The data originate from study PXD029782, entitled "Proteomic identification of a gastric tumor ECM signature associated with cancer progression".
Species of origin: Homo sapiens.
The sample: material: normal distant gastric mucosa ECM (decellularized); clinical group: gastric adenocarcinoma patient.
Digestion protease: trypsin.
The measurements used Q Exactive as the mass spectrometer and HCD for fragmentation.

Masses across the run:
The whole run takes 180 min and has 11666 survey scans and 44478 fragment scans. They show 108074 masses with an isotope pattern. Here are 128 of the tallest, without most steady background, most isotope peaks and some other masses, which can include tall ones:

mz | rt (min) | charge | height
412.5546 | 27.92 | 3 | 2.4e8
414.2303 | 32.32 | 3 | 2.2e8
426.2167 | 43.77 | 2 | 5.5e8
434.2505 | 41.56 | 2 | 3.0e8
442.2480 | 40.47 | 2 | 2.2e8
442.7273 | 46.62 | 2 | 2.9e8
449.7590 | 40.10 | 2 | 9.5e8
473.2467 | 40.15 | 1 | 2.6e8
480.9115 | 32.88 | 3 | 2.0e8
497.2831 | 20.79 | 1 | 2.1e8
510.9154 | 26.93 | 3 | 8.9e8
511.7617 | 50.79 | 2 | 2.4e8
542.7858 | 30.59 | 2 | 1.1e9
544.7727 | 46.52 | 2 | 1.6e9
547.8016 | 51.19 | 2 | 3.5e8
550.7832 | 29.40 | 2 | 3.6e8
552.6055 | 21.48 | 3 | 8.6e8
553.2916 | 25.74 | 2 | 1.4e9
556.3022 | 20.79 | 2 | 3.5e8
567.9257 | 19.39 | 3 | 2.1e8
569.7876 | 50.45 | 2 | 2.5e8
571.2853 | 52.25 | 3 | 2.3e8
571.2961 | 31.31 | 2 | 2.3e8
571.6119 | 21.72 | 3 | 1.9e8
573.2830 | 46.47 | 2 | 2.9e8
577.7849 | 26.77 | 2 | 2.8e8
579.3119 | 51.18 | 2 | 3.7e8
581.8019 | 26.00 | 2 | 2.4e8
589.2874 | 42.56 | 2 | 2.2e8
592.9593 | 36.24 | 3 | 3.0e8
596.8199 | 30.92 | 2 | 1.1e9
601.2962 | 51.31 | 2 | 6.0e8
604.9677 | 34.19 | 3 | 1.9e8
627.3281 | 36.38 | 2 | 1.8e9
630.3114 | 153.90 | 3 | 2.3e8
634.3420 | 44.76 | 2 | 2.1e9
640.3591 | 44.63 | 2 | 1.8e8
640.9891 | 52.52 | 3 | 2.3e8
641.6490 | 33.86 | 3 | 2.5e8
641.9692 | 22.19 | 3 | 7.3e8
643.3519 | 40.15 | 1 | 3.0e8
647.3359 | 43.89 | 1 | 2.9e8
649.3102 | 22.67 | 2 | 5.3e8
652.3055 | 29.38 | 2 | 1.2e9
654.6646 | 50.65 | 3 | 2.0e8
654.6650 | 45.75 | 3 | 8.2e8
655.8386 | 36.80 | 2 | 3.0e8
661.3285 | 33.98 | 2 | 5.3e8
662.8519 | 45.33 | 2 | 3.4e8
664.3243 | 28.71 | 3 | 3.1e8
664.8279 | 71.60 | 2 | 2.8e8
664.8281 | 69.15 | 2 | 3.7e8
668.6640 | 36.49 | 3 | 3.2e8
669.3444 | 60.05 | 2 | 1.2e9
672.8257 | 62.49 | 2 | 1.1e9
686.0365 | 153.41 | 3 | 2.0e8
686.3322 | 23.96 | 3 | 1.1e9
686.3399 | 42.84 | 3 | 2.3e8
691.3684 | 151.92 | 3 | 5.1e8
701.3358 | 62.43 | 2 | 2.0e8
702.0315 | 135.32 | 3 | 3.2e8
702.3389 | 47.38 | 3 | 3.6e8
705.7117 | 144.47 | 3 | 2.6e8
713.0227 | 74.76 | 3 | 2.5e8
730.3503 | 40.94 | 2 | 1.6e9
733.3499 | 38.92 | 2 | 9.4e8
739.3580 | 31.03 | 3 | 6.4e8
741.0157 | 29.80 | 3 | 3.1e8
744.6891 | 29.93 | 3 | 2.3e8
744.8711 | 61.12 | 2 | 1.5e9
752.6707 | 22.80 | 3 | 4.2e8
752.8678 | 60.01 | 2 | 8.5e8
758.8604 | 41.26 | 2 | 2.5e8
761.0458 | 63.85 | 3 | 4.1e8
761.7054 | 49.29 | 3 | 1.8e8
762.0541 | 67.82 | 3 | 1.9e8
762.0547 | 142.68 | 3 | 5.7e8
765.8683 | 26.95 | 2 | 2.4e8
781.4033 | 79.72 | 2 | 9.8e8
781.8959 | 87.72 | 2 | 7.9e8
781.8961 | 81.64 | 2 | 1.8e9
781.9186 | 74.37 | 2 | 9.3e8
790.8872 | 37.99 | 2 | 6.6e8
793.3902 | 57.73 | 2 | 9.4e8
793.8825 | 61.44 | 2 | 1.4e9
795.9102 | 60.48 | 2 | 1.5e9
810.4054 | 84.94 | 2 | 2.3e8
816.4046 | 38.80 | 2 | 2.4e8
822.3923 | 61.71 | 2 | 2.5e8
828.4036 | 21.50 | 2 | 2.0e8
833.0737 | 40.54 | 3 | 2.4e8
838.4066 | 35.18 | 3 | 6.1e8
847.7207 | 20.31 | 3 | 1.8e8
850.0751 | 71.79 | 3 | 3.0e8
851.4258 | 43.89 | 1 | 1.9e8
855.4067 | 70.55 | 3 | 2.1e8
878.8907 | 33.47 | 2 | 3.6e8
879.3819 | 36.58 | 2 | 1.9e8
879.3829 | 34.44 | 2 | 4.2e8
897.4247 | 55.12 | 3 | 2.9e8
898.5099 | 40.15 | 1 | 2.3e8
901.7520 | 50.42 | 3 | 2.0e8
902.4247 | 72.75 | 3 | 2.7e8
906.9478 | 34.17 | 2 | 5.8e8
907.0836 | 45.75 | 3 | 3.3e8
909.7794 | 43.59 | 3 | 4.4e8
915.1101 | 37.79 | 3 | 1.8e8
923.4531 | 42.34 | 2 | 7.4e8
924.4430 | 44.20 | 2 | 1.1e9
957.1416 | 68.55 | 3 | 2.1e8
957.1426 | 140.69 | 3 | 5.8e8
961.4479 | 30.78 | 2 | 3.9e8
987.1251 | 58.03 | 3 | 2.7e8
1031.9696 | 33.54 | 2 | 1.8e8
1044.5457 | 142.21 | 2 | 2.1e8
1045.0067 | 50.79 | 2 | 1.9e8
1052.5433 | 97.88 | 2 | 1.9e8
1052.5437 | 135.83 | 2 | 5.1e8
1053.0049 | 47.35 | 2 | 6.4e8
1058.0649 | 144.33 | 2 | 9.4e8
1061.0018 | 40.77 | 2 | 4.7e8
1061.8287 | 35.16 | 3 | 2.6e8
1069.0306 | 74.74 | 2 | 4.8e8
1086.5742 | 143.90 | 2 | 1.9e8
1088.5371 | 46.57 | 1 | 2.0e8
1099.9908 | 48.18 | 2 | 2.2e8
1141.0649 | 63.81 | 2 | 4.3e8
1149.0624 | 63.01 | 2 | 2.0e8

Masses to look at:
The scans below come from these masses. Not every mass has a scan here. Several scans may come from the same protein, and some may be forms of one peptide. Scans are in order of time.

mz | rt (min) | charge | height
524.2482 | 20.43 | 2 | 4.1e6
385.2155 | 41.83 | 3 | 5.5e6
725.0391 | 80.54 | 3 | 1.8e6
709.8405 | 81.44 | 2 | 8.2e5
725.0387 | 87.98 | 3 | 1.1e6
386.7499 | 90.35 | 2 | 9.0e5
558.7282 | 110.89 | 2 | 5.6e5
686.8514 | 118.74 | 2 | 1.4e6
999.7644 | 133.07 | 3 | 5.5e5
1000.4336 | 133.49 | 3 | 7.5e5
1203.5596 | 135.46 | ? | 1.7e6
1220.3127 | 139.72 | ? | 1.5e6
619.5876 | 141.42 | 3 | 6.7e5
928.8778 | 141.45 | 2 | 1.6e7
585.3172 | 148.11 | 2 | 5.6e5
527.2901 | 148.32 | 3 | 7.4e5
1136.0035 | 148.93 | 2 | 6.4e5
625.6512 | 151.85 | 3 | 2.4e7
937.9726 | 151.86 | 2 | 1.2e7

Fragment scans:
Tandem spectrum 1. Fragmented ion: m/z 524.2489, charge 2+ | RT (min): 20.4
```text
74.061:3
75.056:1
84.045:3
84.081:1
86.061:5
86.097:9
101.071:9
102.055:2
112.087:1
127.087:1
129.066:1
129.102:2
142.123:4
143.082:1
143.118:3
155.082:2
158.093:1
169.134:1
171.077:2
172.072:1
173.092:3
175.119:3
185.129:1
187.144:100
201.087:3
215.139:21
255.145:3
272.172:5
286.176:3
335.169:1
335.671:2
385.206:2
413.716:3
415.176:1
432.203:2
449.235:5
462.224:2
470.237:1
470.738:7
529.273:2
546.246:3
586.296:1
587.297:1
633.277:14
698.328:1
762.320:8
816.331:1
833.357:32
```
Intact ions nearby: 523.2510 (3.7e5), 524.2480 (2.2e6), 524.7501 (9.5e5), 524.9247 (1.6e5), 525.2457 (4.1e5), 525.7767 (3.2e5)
Sequences that fit:
1) TIAESNC(+57.02)PR (confidence 0.99)
From: Collagen alpha-3(VI) chain (COL6A3, P12111)
Annotation:
a2: 187.144
y7: 833.357
b2: 215.139
y5: 633.277
immonium L/I: 86.097
y6: 762.320
y2: 272.172
a1: 74.061
y2-NH3: 255.145
b3: 286.176
internal AE-CO: 173.092
y4: 546.246
internal AE: 201.087
y1: 175.119
immonium E-H2O: 84.045
immonium E: 102.055
y3: 432.203
immonium R-NH3: 112.087
y3-NH3: 415.176
y1-NH3: 158.093
internal IA: 185.129
y7-NH3: 816.331

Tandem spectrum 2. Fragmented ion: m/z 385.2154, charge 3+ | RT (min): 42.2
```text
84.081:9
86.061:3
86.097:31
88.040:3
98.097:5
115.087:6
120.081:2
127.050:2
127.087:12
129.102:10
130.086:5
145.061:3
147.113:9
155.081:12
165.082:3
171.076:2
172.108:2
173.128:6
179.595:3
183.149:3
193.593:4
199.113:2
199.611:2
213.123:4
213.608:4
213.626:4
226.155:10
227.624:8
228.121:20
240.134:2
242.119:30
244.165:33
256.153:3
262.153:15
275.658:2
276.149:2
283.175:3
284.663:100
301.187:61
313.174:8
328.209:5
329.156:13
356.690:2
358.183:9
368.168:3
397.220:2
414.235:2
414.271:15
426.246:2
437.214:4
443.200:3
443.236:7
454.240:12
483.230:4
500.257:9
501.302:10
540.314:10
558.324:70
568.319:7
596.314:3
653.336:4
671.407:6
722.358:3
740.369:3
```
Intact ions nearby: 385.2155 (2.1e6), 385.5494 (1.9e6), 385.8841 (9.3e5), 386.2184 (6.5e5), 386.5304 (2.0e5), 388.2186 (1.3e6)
Sequences that fit:
1) GDRGPIGSIGPK (confidence 0.99)
From: Collagen alpha-3(VI) chain (COL6A3, P12111)
Annotation:
y6: 558.324
y3: 301.187
y2: 244.165
immonium L/I: 86.097
b5++: 242.119
y4: 414.271
b3: 329.156
internal GP: 155.081
internal GP-CO: 127.087
y2-H2O: 226.155
y5: 501.302
y1-H2O: 129.102
y6-H2O: 540.314
y1: 147.113
immonium K-NH3: 84.081
a6: 568.319
y7: 671.407
y1-NH3: 130.086
b5: 483.230
b7: 653.336
b4++: 193.593
b6: 596.314
b4-H2O: 368.168
y3-H2O: 283.175
b8-H2O: 722.358
immonium D: 88.040
a2: 145.061
b3++: 165.082
b8: 740.369

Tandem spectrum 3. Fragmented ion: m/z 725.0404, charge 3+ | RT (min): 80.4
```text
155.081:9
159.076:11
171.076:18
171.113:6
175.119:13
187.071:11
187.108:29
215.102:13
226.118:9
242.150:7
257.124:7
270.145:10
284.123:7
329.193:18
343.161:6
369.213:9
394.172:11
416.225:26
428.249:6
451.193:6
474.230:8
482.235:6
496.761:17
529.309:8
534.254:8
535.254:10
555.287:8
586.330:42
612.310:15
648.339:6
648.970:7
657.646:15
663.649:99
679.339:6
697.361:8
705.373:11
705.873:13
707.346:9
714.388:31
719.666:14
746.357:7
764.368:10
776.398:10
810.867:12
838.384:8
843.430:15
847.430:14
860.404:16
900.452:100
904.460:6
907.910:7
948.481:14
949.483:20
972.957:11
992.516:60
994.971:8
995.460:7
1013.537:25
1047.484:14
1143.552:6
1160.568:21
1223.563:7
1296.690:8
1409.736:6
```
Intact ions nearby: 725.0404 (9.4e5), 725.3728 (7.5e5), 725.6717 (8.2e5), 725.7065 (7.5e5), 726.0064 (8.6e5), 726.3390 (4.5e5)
Sequences that fit:
1) GAQGPAGPAGP(+15.99)P(+15.99)GLIGEQGISGPR (confidence 0.75)
2) something else (confidence 0.25)
From: Collagen alpha-3(VI) chain (COL6A3, P12111), if the peptide is right
Annotation:
y9: 900.452
y6: 586.330
y7: 714.388
y4: 416.225
y10: 1013.537
b14: 1160.568
internal GP(+15.99): 171.076
y3: 329.193
y8: 843.430
b13: 1047.484
y14++ 13C: 705.873
y1: 175.119
b5-NH3: 394.172
internal GE-CO: 159.076
internal GE: 187.071
y14++: 705.373
b10: 764.368
b9: 707.346
internal GP: 155.081
internal GPA: 226.118
y13: 1296.690
y5: 529.309
y7-NH3: 697.361
internal GP(+15.99)P(+15.99): 284.123
b10-H2O: 746.357
b3: 257.124
b6: 482.235
y14: 1409.736
internal GL: 171.113

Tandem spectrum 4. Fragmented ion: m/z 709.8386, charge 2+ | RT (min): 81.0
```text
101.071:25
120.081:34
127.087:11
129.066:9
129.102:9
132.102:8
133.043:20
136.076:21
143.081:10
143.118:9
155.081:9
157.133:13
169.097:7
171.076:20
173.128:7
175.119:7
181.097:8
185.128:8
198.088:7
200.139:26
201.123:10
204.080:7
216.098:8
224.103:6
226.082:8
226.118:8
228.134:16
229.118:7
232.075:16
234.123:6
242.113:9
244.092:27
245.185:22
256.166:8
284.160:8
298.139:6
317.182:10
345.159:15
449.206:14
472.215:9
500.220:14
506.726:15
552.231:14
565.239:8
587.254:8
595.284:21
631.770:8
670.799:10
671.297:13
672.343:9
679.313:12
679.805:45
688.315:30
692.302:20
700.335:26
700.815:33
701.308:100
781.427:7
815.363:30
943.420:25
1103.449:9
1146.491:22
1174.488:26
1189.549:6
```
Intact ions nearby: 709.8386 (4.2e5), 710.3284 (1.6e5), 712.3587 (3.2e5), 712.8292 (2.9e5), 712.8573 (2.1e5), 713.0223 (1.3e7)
Sequences that fit:
1) GNRGDSIDQC(+57.02)ALI (confidence 0.99)
From: Collagen alpha-3(VI) chain (COL6A3, P12111)
Annotation:
b8: 815.363
b11: 1174.488
b7: 700.335
immonium Q: 101.071
b9: 943.420
a11: 1146.491
y2: 245.185
immonium C(cam): 133.043
b5: 500.220
b10++: 552.231
a7: 672.343
b10: 1103.449
b9++: 472.215
b6: 587.254
y1: 132.102

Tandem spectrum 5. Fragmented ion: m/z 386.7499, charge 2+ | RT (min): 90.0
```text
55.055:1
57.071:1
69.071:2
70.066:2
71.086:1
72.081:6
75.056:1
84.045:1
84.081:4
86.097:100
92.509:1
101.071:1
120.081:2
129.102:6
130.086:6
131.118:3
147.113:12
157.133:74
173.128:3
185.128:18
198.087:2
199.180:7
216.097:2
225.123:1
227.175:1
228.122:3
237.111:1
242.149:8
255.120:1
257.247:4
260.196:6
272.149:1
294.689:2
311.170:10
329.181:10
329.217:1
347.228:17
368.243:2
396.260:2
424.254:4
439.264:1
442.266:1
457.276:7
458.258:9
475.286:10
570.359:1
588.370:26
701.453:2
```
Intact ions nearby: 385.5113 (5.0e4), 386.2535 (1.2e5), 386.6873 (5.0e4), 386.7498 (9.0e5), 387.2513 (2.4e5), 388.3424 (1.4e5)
Sequences that fit:
1) ALIQSIK (confidence 0.99)
From: Collagen alpha-3(VI) chain (COL6A3, P12111) (or a close relative)
Annotation:
immonium L/I: 86.097
a2: 157.133
y5: 588.370
b2: 185.128
y3: 347.228
y1: 147.113
internal IQS: 329.181
y4: 475.286
internal IQS-H2O: 311.170
y4-NH3: 458.258
internal IQ: 242.149
internal LI-CO: 199.180
y4-H2O: 457.276
y1-NH3: 130.086
y2: 260.196
y1-H2O: 129.102
immonium K-NH3: 84.081
y6: 701.453
internal QS: 216.097
internal QS-H2O: 198.087
y5++: 294.689
immonium Q-NH3: 84.045
y3-H2O: 329.217
internal LI: 227.175
y5-H2O: 570.359
immonium Q: 101.071
internal LIQS: 442.266

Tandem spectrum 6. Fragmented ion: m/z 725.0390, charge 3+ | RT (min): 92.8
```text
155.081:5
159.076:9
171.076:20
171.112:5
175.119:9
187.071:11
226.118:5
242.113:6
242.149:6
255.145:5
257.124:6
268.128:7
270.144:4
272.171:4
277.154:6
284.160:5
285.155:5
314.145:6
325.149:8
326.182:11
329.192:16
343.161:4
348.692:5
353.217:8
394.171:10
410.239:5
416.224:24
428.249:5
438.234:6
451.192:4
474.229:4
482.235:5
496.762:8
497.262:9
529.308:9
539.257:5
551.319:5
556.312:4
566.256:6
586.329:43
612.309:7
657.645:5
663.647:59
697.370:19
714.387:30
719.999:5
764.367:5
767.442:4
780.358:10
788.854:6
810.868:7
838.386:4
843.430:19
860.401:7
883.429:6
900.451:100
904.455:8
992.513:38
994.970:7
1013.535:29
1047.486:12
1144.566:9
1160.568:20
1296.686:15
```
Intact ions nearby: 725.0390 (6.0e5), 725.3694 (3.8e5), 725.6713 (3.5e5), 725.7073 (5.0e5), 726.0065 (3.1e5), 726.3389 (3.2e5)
Sequences that fit:
1) GAQGPAGP(+15.99)AGPP(+15.99)GLIGEQGISGPR (confidence 0.45)
2) GAQGPAGPAGP(+15.99)P(+15.99)GLIGEQGISGPR (confidence 0.25)
3) something else (confidence 0.30)
From: Collagen alpha-3(VI) chain (COL6A3, P12111), if the peptide is right
Annotation, taking the likeliest candidate:
y9: 900.451
y6: 586.329
y7: 714.387
y10: 1013.535
y4: 416.224
b14: 1160.568
internal GP(+15.99): 171.076
y14++: 697.370
y8: 843.430
y3: 329.192
y13: 1296.686
b13: 1047.486
internal GE: 187.071
b5-NH3: 394.171
b10: 780.358
y5: 529.308
y1: 175.119
internal GE-CO: 159.076
internal GPP(+15.99)G: 325.149
internal GPP(+15.99): 268.128
b4: 314.145
b3: 257.124
internal AGP(+15.99): 242.113
y9-NH3: 883.429
b7: 539.257
y7-H2O++: 348.692
internal GP: 155.081
internal GL: 171.112
internal GPA: 226.118
y6-NH3++: 285.155
internal PP(+15.99)GLIG: 551.319
internal P(+15.99)GL: 284.160
y2-NH3: 255.145
b6: 482.235
y2: 272.171

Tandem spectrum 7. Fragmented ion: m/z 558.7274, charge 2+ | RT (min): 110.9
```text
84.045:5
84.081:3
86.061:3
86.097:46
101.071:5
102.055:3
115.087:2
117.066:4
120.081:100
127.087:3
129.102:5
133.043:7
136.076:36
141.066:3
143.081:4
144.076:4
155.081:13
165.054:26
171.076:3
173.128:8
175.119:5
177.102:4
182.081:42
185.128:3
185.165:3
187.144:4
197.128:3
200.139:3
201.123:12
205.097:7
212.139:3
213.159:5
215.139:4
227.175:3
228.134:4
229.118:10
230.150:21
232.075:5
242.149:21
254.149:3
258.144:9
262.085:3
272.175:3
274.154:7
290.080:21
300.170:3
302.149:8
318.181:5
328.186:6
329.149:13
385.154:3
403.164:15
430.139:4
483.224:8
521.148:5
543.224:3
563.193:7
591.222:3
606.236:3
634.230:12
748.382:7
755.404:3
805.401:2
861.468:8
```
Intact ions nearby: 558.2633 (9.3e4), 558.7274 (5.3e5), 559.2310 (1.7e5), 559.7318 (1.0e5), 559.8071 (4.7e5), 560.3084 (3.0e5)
Sequences that fit:
1) C(+57.02)EIC(+57.02)APGFY (confidence 0.50)
2) C(+57.02)ELC(+57.02)APGFY (confidence 0.50)
From: Laminin subunit alpha-5 (LAMA5, O15230)
Annotation, taking the likeliest candidate:
immonium F: 120.081
immonium L/I: 86.097
y1: 182.081
immonium Y: 136.076
b2: 290.080
b3: 403.164
internal PG: 155.081
y2: 329.149
b5: 634.230
internal PGF: 302.149
y4: 483.224
a1: 133.043
b4: 563.193
internal GF: 205.097
immonium E-H2O: 84.045
internal C(+57.02)A: 232.075
internal GF-CO: 177.102
a2: 262.085
a5: 606.236
internal PG-CO: 127.087
b3-H2O: 385.154
immonium E: 102.055

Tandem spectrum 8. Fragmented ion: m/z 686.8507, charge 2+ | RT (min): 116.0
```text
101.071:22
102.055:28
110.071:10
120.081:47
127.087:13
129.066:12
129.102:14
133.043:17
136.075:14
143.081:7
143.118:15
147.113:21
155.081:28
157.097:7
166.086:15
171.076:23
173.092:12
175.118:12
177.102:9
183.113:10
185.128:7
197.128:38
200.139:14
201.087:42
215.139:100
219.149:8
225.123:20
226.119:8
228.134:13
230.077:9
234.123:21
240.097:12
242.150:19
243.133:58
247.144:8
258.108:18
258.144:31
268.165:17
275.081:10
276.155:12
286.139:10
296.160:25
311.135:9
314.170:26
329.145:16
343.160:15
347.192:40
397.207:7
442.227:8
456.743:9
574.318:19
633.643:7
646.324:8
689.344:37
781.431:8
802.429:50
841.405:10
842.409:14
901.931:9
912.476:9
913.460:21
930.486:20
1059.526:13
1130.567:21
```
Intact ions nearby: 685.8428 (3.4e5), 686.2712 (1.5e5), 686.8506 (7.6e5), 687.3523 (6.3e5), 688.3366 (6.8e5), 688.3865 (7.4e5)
Sequences that fit:
1) ELAEQLDNIAEK (confidence 0.99)
From: Collagen alpha-3(VI) chain (COL6A3, P12111)
Annotation:
a2: 215.139
b2: 243.133
y7: 802.429
internal AE: 201.087
y3: 347.192
y6: 689.344
y2-H2O: 258.144
a1: 102.055
b3: 314.170
b3-H2O: 296.160
immonium Q: 101.071
y8-NH3: 913.460
y10: 1130.567
y1: 147.113
b2-H2O: 225.123
y8: 930.486
y5: 574.318
internal QL: 242.150
internal EQ: 258.108
internal AEQ: 329.145
internal LDN: 343.160
y1-H2O: 129.102
internal NI-CO: 200.139
y9: 1059.526
internal NI: 228.134
internal EQ-H2O: 240.097
internal AE-CO: 173.092
y2: 276.155
y8-H2O: 912.476
internal DN: 230.077
y8-H2O++: 456.743
internal AEQ-H2O: 311.135
internal LAEQ: 442.227
internal LA: 185.128

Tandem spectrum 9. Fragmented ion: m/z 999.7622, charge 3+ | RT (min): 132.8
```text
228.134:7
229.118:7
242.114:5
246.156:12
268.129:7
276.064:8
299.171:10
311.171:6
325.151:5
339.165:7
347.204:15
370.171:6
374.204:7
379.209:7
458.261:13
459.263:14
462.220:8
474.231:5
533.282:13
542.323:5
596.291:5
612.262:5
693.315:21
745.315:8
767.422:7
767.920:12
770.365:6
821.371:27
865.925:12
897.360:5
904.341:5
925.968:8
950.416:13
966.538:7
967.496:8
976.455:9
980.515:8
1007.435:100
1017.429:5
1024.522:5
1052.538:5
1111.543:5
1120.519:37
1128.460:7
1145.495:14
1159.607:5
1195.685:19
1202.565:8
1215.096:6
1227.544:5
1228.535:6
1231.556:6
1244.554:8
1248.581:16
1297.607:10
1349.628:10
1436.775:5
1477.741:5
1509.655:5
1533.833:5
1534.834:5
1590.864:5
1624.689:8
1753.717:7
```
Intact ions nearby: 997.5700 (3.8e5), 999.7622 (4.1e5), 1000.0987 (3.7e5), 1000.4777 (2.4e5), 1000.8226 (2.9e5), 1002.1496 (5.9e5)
Sequences that fit:
1) AQVSNEDC(+57.02)LQVEN(+0.98)C(+57.02)TQLGEQC(+57.02)WTAR (confidence 0.90)
From: Prostate stem cell antigen (PSCA, O43653)
Annotation:
y8: 1007.435
y9: 1120.519
y6: 821.371
y5: 693.315
y10: 1248.581
y3: 347.204
b10: 1145.495
y4: 533.282
y7: 950.416
y2: 246.156
y11: 1349.628
b3: 299.171
y13: 1624.689
b11: 1244.554
internal DC(+57.02): 276.064
b10-NH3: 1128.460
y14: 1753.717
internal VE: 229.118
internal QV: 228.134
y10-NH3: 1231.556
b9: 1017.429
b6-NH3: 612.262
y12: 1509.655
b11-NH3: 1227.544
b8: 904.341

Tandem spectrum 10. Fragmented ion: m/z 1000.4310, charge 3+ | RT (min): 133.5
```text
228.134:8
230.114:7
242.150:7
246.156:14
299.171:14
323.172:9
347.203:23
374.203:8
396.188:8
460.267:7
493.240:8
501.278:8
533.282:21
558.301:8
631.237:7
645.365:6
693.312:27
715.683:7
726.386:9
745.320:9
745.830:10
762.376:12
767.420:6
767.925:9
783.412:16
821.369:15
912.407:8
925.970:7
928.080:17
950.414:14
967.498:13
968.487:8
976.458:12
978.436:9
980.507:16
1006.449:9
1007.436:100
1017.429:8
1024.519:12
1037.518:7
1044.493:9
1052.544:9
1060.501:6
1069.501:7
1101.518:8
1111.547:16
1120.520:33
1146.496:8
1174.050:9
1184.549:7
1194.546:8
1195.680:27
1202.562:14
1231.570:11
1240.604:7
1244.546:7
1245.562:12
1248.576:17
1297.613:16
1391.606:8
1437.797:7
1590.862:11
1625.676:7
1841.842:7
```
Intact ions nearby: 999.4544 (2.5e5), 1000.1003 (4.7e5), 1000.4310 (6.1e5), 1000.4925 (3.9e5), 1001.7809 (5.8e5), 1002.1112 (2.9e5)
Sequences that fit:
1) AQVSNEDC(+57.02)LQVEN(+0.98)C(+57.02)TQLGEQC(+57.02)WTAR via the M+2 peak (confidence 0.80)
2) something else (confidence 0.20)
From: Prostate stem cell antigen (PSCA, O43653), if the peptide is right
Annotation:
y8: 1007.436
y9: 1120.520
y5: 693.312
y3: 347.203
y4: 533.282
y10: 1248.576
y6: 821.369
b3: 299.171
y2: 246.156
y7: 950.414
b9: 1017.429
b11: 1244.546

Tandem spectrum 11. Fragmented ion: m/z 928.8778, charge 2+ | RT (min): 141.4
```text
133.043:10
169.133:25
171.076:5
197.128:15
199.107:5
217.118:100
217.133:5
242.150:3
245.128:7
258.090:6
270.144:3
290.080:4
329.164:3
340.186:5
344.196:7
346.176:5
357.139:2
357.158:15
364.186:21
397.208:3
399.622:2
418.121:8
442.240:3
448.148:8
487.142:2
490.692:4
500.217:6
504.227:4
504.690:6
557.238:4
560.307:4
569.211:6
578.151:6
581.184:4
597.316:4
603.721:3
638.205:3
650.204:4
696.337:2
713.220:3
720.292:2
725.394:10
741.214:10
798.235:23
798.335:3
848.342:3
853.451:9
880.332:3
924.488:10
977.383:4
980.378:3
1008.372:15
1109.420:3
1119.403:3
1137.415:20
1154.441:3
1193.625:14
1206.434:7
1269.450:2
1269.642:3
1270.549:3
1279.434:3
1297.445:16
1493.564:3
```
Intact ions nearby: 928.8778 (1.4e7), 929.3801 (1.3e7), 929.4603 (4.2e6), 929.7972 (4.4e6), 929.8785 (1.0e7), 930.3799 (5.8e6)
Sequences that fit:
1) C(+57.02)PC(+57.02)C(+57.02)YGPLEC(+57.02)PVFPT (confidence 0.99)
From: Collagen alpha-3(VI) chain (COL6A3, P12111)
Annotation:
y2: 217.118
internal PV-CO: 169.133
b6: 798.235
y3: 364.186
b9: 1137.415
b10: 1297.445
internal PV: 197.128
b8: 1008.372
internal C(+57.02)PV: 357.158
a1: 133.043
b5: 741.214
b3: 418.121
internal FP: 245.128
internal PVF: 344.196
internal PLEC(+57.02): 500.217
b4: 578.151
b2: 258.090
internal FP-CO: 217.133
internal PLE: 340.186
y2-H2O: 199.107
y3-H2O: 346.176
internal PC(+57.02)C(+57.02)Y: 581.184
internal C(+57.02)PVF: 504.227
internal EC(+57.02): 290.080
y5: 560.307
a8: 980.378
a5: 713.220
internal PC(+57.02)C(+57.02)YG: 638.205
internal GPLE: 397.208
b12: 1493.564
a9: 1109.420
b10-H2O: 1279.434
b9-H2O: 1119.403
a10: 1269.450
internal PLEC(+57.02)PV: 696.337

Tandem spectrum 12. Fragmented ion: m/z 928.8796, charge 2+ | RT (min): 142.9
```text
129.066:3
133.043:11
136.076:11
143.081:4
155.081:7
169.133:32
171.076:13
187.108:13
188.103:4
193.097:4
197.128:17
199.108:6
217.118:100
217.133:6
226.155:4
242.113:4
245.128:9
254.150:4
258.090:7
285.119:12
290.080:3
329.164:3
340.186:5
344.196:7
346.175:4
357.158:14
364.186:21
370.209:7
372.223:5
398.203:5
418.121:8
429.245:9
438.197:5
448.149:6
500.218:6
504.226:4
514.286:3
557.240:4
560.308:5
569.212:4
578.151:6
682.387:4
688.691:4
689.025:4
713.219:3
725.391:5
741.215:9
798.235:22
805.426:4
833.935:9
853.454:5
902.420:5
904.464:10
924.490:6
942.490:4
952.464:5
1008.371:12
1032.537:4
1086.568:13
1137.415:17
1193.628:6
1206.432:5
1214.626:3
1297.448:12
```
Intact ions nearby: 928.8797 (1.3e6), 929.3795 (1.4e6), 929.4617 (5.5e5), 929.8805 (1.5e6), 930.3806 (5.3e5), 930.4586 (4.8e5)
Same precursor as scan 11, but 2 min later. Shared peaks include that scan's b5, b6, b8, b9, b10, y2, y3 and y5.
Sequences that fit:
1) C(+57.02)PC(+57.02)C(+57.02)YGPLEC(+57.02)PVFPT (confidence 0.99)
From: Collagen alpha-3(VI) chain (COL6A3, P12111)
Annotation:
y2: 217.118
internal PV-CO: 169.133
b6: 798.235
y3: 364.186
b9: 1137.415
internal PV: 197.128
internal C(+57.02)PV: 357.158
b8: 1008.371
b10: 1297.448
a1: 133.043
immonium Y: 136.076
internal FP: 245.128
b5: 741.215
b3: 418.121
internal PVF: 344.196
internal GP: 155.081
b2: 258.090
internal PLEC(+57.02): 500.218
y2-H2O: 199.108
b4: 578.151
internal FP-CO: 217.133
internal PLE: 340.186
y5: 560.308
y3-H2O: 346.175
internal C(+57.02)PVF: 504.226
a5: 713.219
internal EC(+57.02): 290.080

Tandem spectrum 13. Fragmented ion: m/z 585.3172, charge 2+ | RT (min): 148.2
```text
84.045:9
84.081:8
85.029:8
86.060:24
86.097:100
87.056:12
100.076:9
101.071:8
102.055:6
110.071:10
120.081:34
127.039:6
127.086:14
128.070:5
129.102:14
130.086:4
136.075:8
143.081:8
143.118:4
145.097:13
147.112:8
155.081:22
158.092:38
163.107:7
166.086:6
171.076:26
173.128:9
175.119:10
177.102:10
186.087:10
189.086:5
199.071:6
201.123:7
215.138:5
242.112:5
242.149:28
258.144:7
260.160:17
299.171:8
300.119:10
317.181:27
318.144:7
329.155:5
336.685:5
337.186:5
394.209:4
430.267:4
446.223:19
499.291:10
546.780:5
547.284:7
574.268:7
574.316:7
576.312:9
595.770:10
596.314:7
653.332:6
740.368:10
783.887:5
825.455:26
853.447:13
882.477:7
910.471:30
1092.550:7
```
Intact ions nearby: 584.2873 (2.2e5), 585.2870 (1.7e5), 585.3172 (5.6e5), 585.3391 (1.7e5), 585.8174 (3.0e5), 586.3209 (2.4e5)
Against scan 2, this peptide measures about 16.00 Da heavier. The peaks in common include scan 2's b3, b6, b7, b8 and y1. Shifted by that mass: scan 2's y2 to 260.160, y3 to 317.181, y4 to 430.267, y6 to 574.316.
Sequences that fit:
1) GDRGPIGSIGP(+15.99)K (confidence 0.75)
2) something else (confidence 0.25)
From: Collagen alpha-3(VI) chain (COL6A3, P12111), if the peptide is right
Annotation:
immonium L/I: 86.097
b10: 910.471
y2-H2O: 242.149
y3: 317.181
a9: 825.455
y2: 260.160
y1-H2O: 129.102
b9: 853.447
y10++: 499.291
b8: 740.368
p-H2O++: 576.312
y3-H2O: 299.171
y1: 147.112
immonium K-NH3: 84.081
internal IGS: 258.144
b6: 596.314
y6: 574.316
a10: 882.477
b7: 653.332
b3: 329.155
y1-NH3: 130.086
y4: 430.267

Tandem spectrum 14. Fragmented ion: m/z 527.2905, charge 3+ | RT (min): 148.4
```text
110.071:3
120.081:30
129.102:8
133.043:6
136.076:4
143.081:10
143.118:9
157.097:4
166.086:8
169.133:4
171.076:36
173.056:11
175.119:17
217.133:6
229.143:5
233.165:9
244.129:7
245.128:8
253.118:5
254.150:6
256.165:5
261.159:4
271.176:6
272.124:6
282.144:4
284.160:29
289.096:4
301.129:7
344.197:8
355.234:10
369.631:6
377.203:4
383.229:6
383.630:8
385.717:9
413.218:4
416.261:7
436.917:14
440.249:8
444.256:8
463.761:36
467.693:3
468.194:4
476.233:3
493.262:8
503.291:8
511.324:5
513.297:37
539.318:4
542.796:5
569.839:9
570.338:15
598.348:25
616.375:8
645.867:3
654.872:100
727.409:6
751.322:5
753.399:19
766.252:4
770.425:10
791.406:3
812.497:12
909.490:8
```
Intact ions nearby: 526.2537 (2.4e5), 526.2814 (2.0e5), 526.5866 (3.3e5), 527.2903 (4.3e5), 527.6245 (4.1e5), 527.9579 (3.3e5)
Sequences that fit:
1) DGVP(+15.99)GLVGVP(+15.99)GRP(+15.99)GVR (confidence 0.75)
2) something else (confidence 0.25)
From: Collagen alpha-1(XXI) chain (COL21A1, Q96P44), if the peptide is right
Annotation:
y13++: 654.872
y10++: 513.297
y9++: 463.761
internal P(+15.99)G: 171.076
internal P(+15.99)GL: 284.160
y12++: 598.348
y7-NH3: 753.399
y1: 175.119
y13+++: 436.917
b2: 173.056
internal P(+15.99)G-CO: 143.081
y7: 770.425
y7++: 385.717
y11++: 569.839
y9-NH3: 909.490
internal GV-CO: 129.102
internal P(+15.99)GLVG: 440.249
y4: 444.256
a3: 244.129
b3: 272.124
internal VP(+15.99)GL: 383.229
internal VGV: 256.165
y7-NH3++: 377.203
internal GV: 157.097
internal P(+15.99)GLVGV: 539.318

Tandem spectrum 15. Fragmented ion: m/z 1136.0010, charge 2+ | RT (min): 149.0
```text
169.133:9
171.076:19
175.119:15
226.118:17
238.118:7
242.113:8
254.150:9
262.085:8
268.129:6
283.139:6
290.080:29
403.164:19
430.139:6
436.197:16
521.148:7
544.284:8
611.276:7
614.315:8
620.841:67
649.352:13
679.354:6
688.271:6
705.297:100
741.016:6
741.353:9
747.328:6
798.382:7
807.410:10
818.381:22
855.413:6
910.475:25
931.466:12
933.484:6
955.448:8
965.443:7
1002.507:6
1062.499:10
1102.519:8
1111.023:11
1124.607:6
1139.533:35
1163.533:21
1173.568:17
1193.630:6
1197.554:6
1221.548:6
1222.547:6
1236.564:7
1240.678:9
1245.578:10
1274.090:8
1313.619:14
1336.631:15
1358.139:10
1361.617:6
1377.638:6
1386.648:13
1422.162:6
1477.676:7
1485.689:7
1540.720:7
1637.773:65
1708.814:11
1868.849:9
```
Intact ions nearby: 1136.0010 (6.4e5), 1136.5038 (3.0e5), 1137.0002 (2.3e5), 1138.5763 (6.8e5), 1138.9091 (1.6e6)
Sequences that fit:
1) C(+57.02)EIC(+57.02)APGFYGNALLPGN(+0.98)C(+57.02)TR (confidence 0.98)
From: Laminin subunit alpha-5 (LAMA5, O15230)
Annotation:
y6: 705.297
y15: 1637.773
b2: 290.080
y7: 818.381
b3: 403.164
internal APG: 226.118
y11: 1173.568
y3: 436.197
y12: 1336.631
y1: 175.119
y8: 931.466
y16: 1708.814
y17: 1868.849
a2: 262.085
y14: 1540.720
y9: 1002.507
internal PGN(+0.98)C(+57.02): 430.139
y6-NH3: 688.271

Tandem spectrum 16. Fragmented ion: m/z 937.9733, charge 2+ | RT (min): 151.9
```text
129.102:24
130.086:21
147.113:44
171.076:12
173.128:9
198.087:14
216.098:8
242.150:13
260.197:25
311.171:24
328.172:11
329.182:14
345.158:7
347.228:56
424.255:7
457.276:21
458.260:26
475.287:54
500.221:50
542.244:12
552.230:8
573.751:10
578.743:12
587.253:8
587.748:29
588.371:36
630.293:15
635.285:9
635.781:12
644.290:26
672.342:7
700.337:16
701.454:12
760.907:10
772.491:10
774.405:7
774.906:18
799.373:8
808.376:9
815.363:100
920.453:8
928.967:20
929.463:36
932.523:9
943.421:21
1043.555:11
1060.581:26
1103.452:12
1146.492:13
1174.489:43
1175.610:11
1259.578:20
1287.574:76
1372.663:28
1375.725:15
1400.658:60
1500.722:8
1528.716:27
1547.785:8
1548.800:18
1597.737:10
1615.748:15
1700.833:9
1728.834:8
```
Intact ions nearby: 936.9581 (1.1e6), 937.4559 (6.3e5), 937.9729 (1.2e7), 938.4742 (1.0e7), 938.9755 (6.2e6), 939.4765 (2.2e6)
Against scan 4, the neutral mass is about 456.27 Da heavier. The peaks in common include scan 4's b5, b6, b7, b8, b9, b10, b10++ and b11. Moved by the same mass: that scan's y1 to 588.371 (y5 here), y2 to 701.454 (y6 here).
Sequences that fit:
1) GNRGDSIDQC(+57.02)ALIQSIK (confidence 0.99)
From: Collagen alpha-3(VI) chain (COL6A3, P12111)
Annotation:
b8: 815.363
b12: 1287.574
b13: 1400.658
y3: 347.228
y4: 475.287
b5: 500.221
y1: 147.113
b11: 1174.489
p-NH3++: 929.463
y5: 588.371
b11++: 587.748
a13: 1372.663
b14: 1528.716
b12++: 644.290
y4-NH3: 458.260
y9: 1060.581
y2: 260.197
internal IQS-H2O: 311.171
y1-H2O: 129.102
b9: 943.421
y4-H2O: 457.276
y1-NH3: 130.086
a12: 1259.578
p-H2O++: 928.967
b7: 700.337
b15: 1615.748
y12: 1375.725
internal QS-H2O: 198.087
internal IQS: 329.182
internal IQ: 242.150
a11: 1146.492
b12-NH3++: 635.781
y6: 701.454
b11-H2O++: 578.743
b10: 1103.452
y9-NH3: 1043.555
b3: 328.172
y10: 1175.610
b15-H2O: 1597.737
y7: 772.491
b12-H2O++: 635.285
b15++: 808.376
y8: 932.523
a16: 1700.833
internal QS: 216.098
b15-H2O++: 799.373
b6: 587.253
y14: 1547.785
b10++: 552.230
b16: 1728.834
a14: 1500.722
internal C(+57.02)AL: 345.158
a7: 672.342

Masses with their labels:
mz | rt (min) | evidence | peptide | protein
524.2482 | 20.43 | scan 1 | TIAESNC(+57.02)PR | COL6A3
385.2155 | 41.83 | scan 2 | GDRGPIGSIGPK | COL6A3
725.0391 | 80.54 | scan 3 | GAQGPAGPAGP(+15.99)P(+15.99)GLIGEQGISGPR (uncertain) | COL6A3, if the peptide is right
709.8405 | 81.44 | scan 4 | GNRGDSIDQC(+57.02)ALI | COL6A3
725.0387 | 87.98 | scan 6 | GAQGPAGP(+15.99)AGPP(+15.99)GLIGEQGISGPR (only a guess) | COL6A3, if the peptide is right
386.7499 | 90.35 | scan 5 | ALIQSIK | COL6A3 (or a close relative)
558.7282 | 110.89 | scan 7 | C(+57.02)EIC(+57.02)APGFY (I or L uncertain) | LAMA5
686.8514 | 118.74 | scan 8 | ELAEQLDNIAEK | COL6A3
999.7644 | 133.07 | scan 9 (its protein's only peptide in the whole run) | AQVSNEDC(+57.02)LQVEN(+0.98)C(+57.02)TQLGEQC(+57.02)WTAR | PSCA (rests on one peptide)
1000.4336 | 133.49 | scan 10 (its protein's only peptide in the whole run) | AQVSNEDC(+57.02)LQVEN(+0.98)C(+57.02)TQLGEQC(+57.02)WTAR via the M+2 peak (uncertain) | PSCA, if the peptide is right (rests on one peptide)
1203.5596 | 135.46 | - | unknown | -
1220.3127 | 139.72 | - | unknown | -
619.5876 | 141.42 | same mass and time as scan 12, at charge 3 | C(+57.02)PC(+57.02)C(+57.02)YGPLEC(+57.02)PVFPT | COL6A3
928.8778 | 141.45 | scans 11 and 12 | C(+57.02)PC(+57.02)C(+57.02)YGPLEC(+57.02)PVFPT | COL6A3
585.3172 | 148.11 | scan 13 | GDRGPIGSIGP(+15.99)K (uncertain) | COL6A3, if the peptide is right
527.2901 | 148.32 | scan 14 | DGVP(+15.99)GLVGVP(+15.99)GRP(+15.99)GVR (uncertain) | COL21A1, if the peptide is right
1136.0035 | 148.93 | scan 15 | C(+57.02)EIC(+57.02)APGFYGNALLPGN(+0.98)C(+57.02)TR | LAMA5
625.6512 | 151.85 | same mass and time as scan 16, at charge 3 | GNRGDSIDQC(+57.02)ALIQSIK | COL6A3
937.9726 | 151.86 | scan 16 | GNRGDSIDQC(+57.02)ALIQSIK | COL6A3

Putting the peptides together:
- Scans 1, 2, 4, 5, 8, 11, 12 and 16: 7 peptides of Collagen alpha-3(VI) chain (COL6A3, P12111). These scans cover residues 2016-2027, 2041-2052, 2368-2384, 2387-2401 and 2433-2441 of its 3177 residues. 1 of the peptides could also come from a close relative. Scans 3, 6 and 13 may belong here too.
- Scans 7 and 15: 2 peptides of Laminin subunit alpha-5 (LAMA5, O15230). These scans cover residues 526-534 and 2003-2022 of its 3695 residues.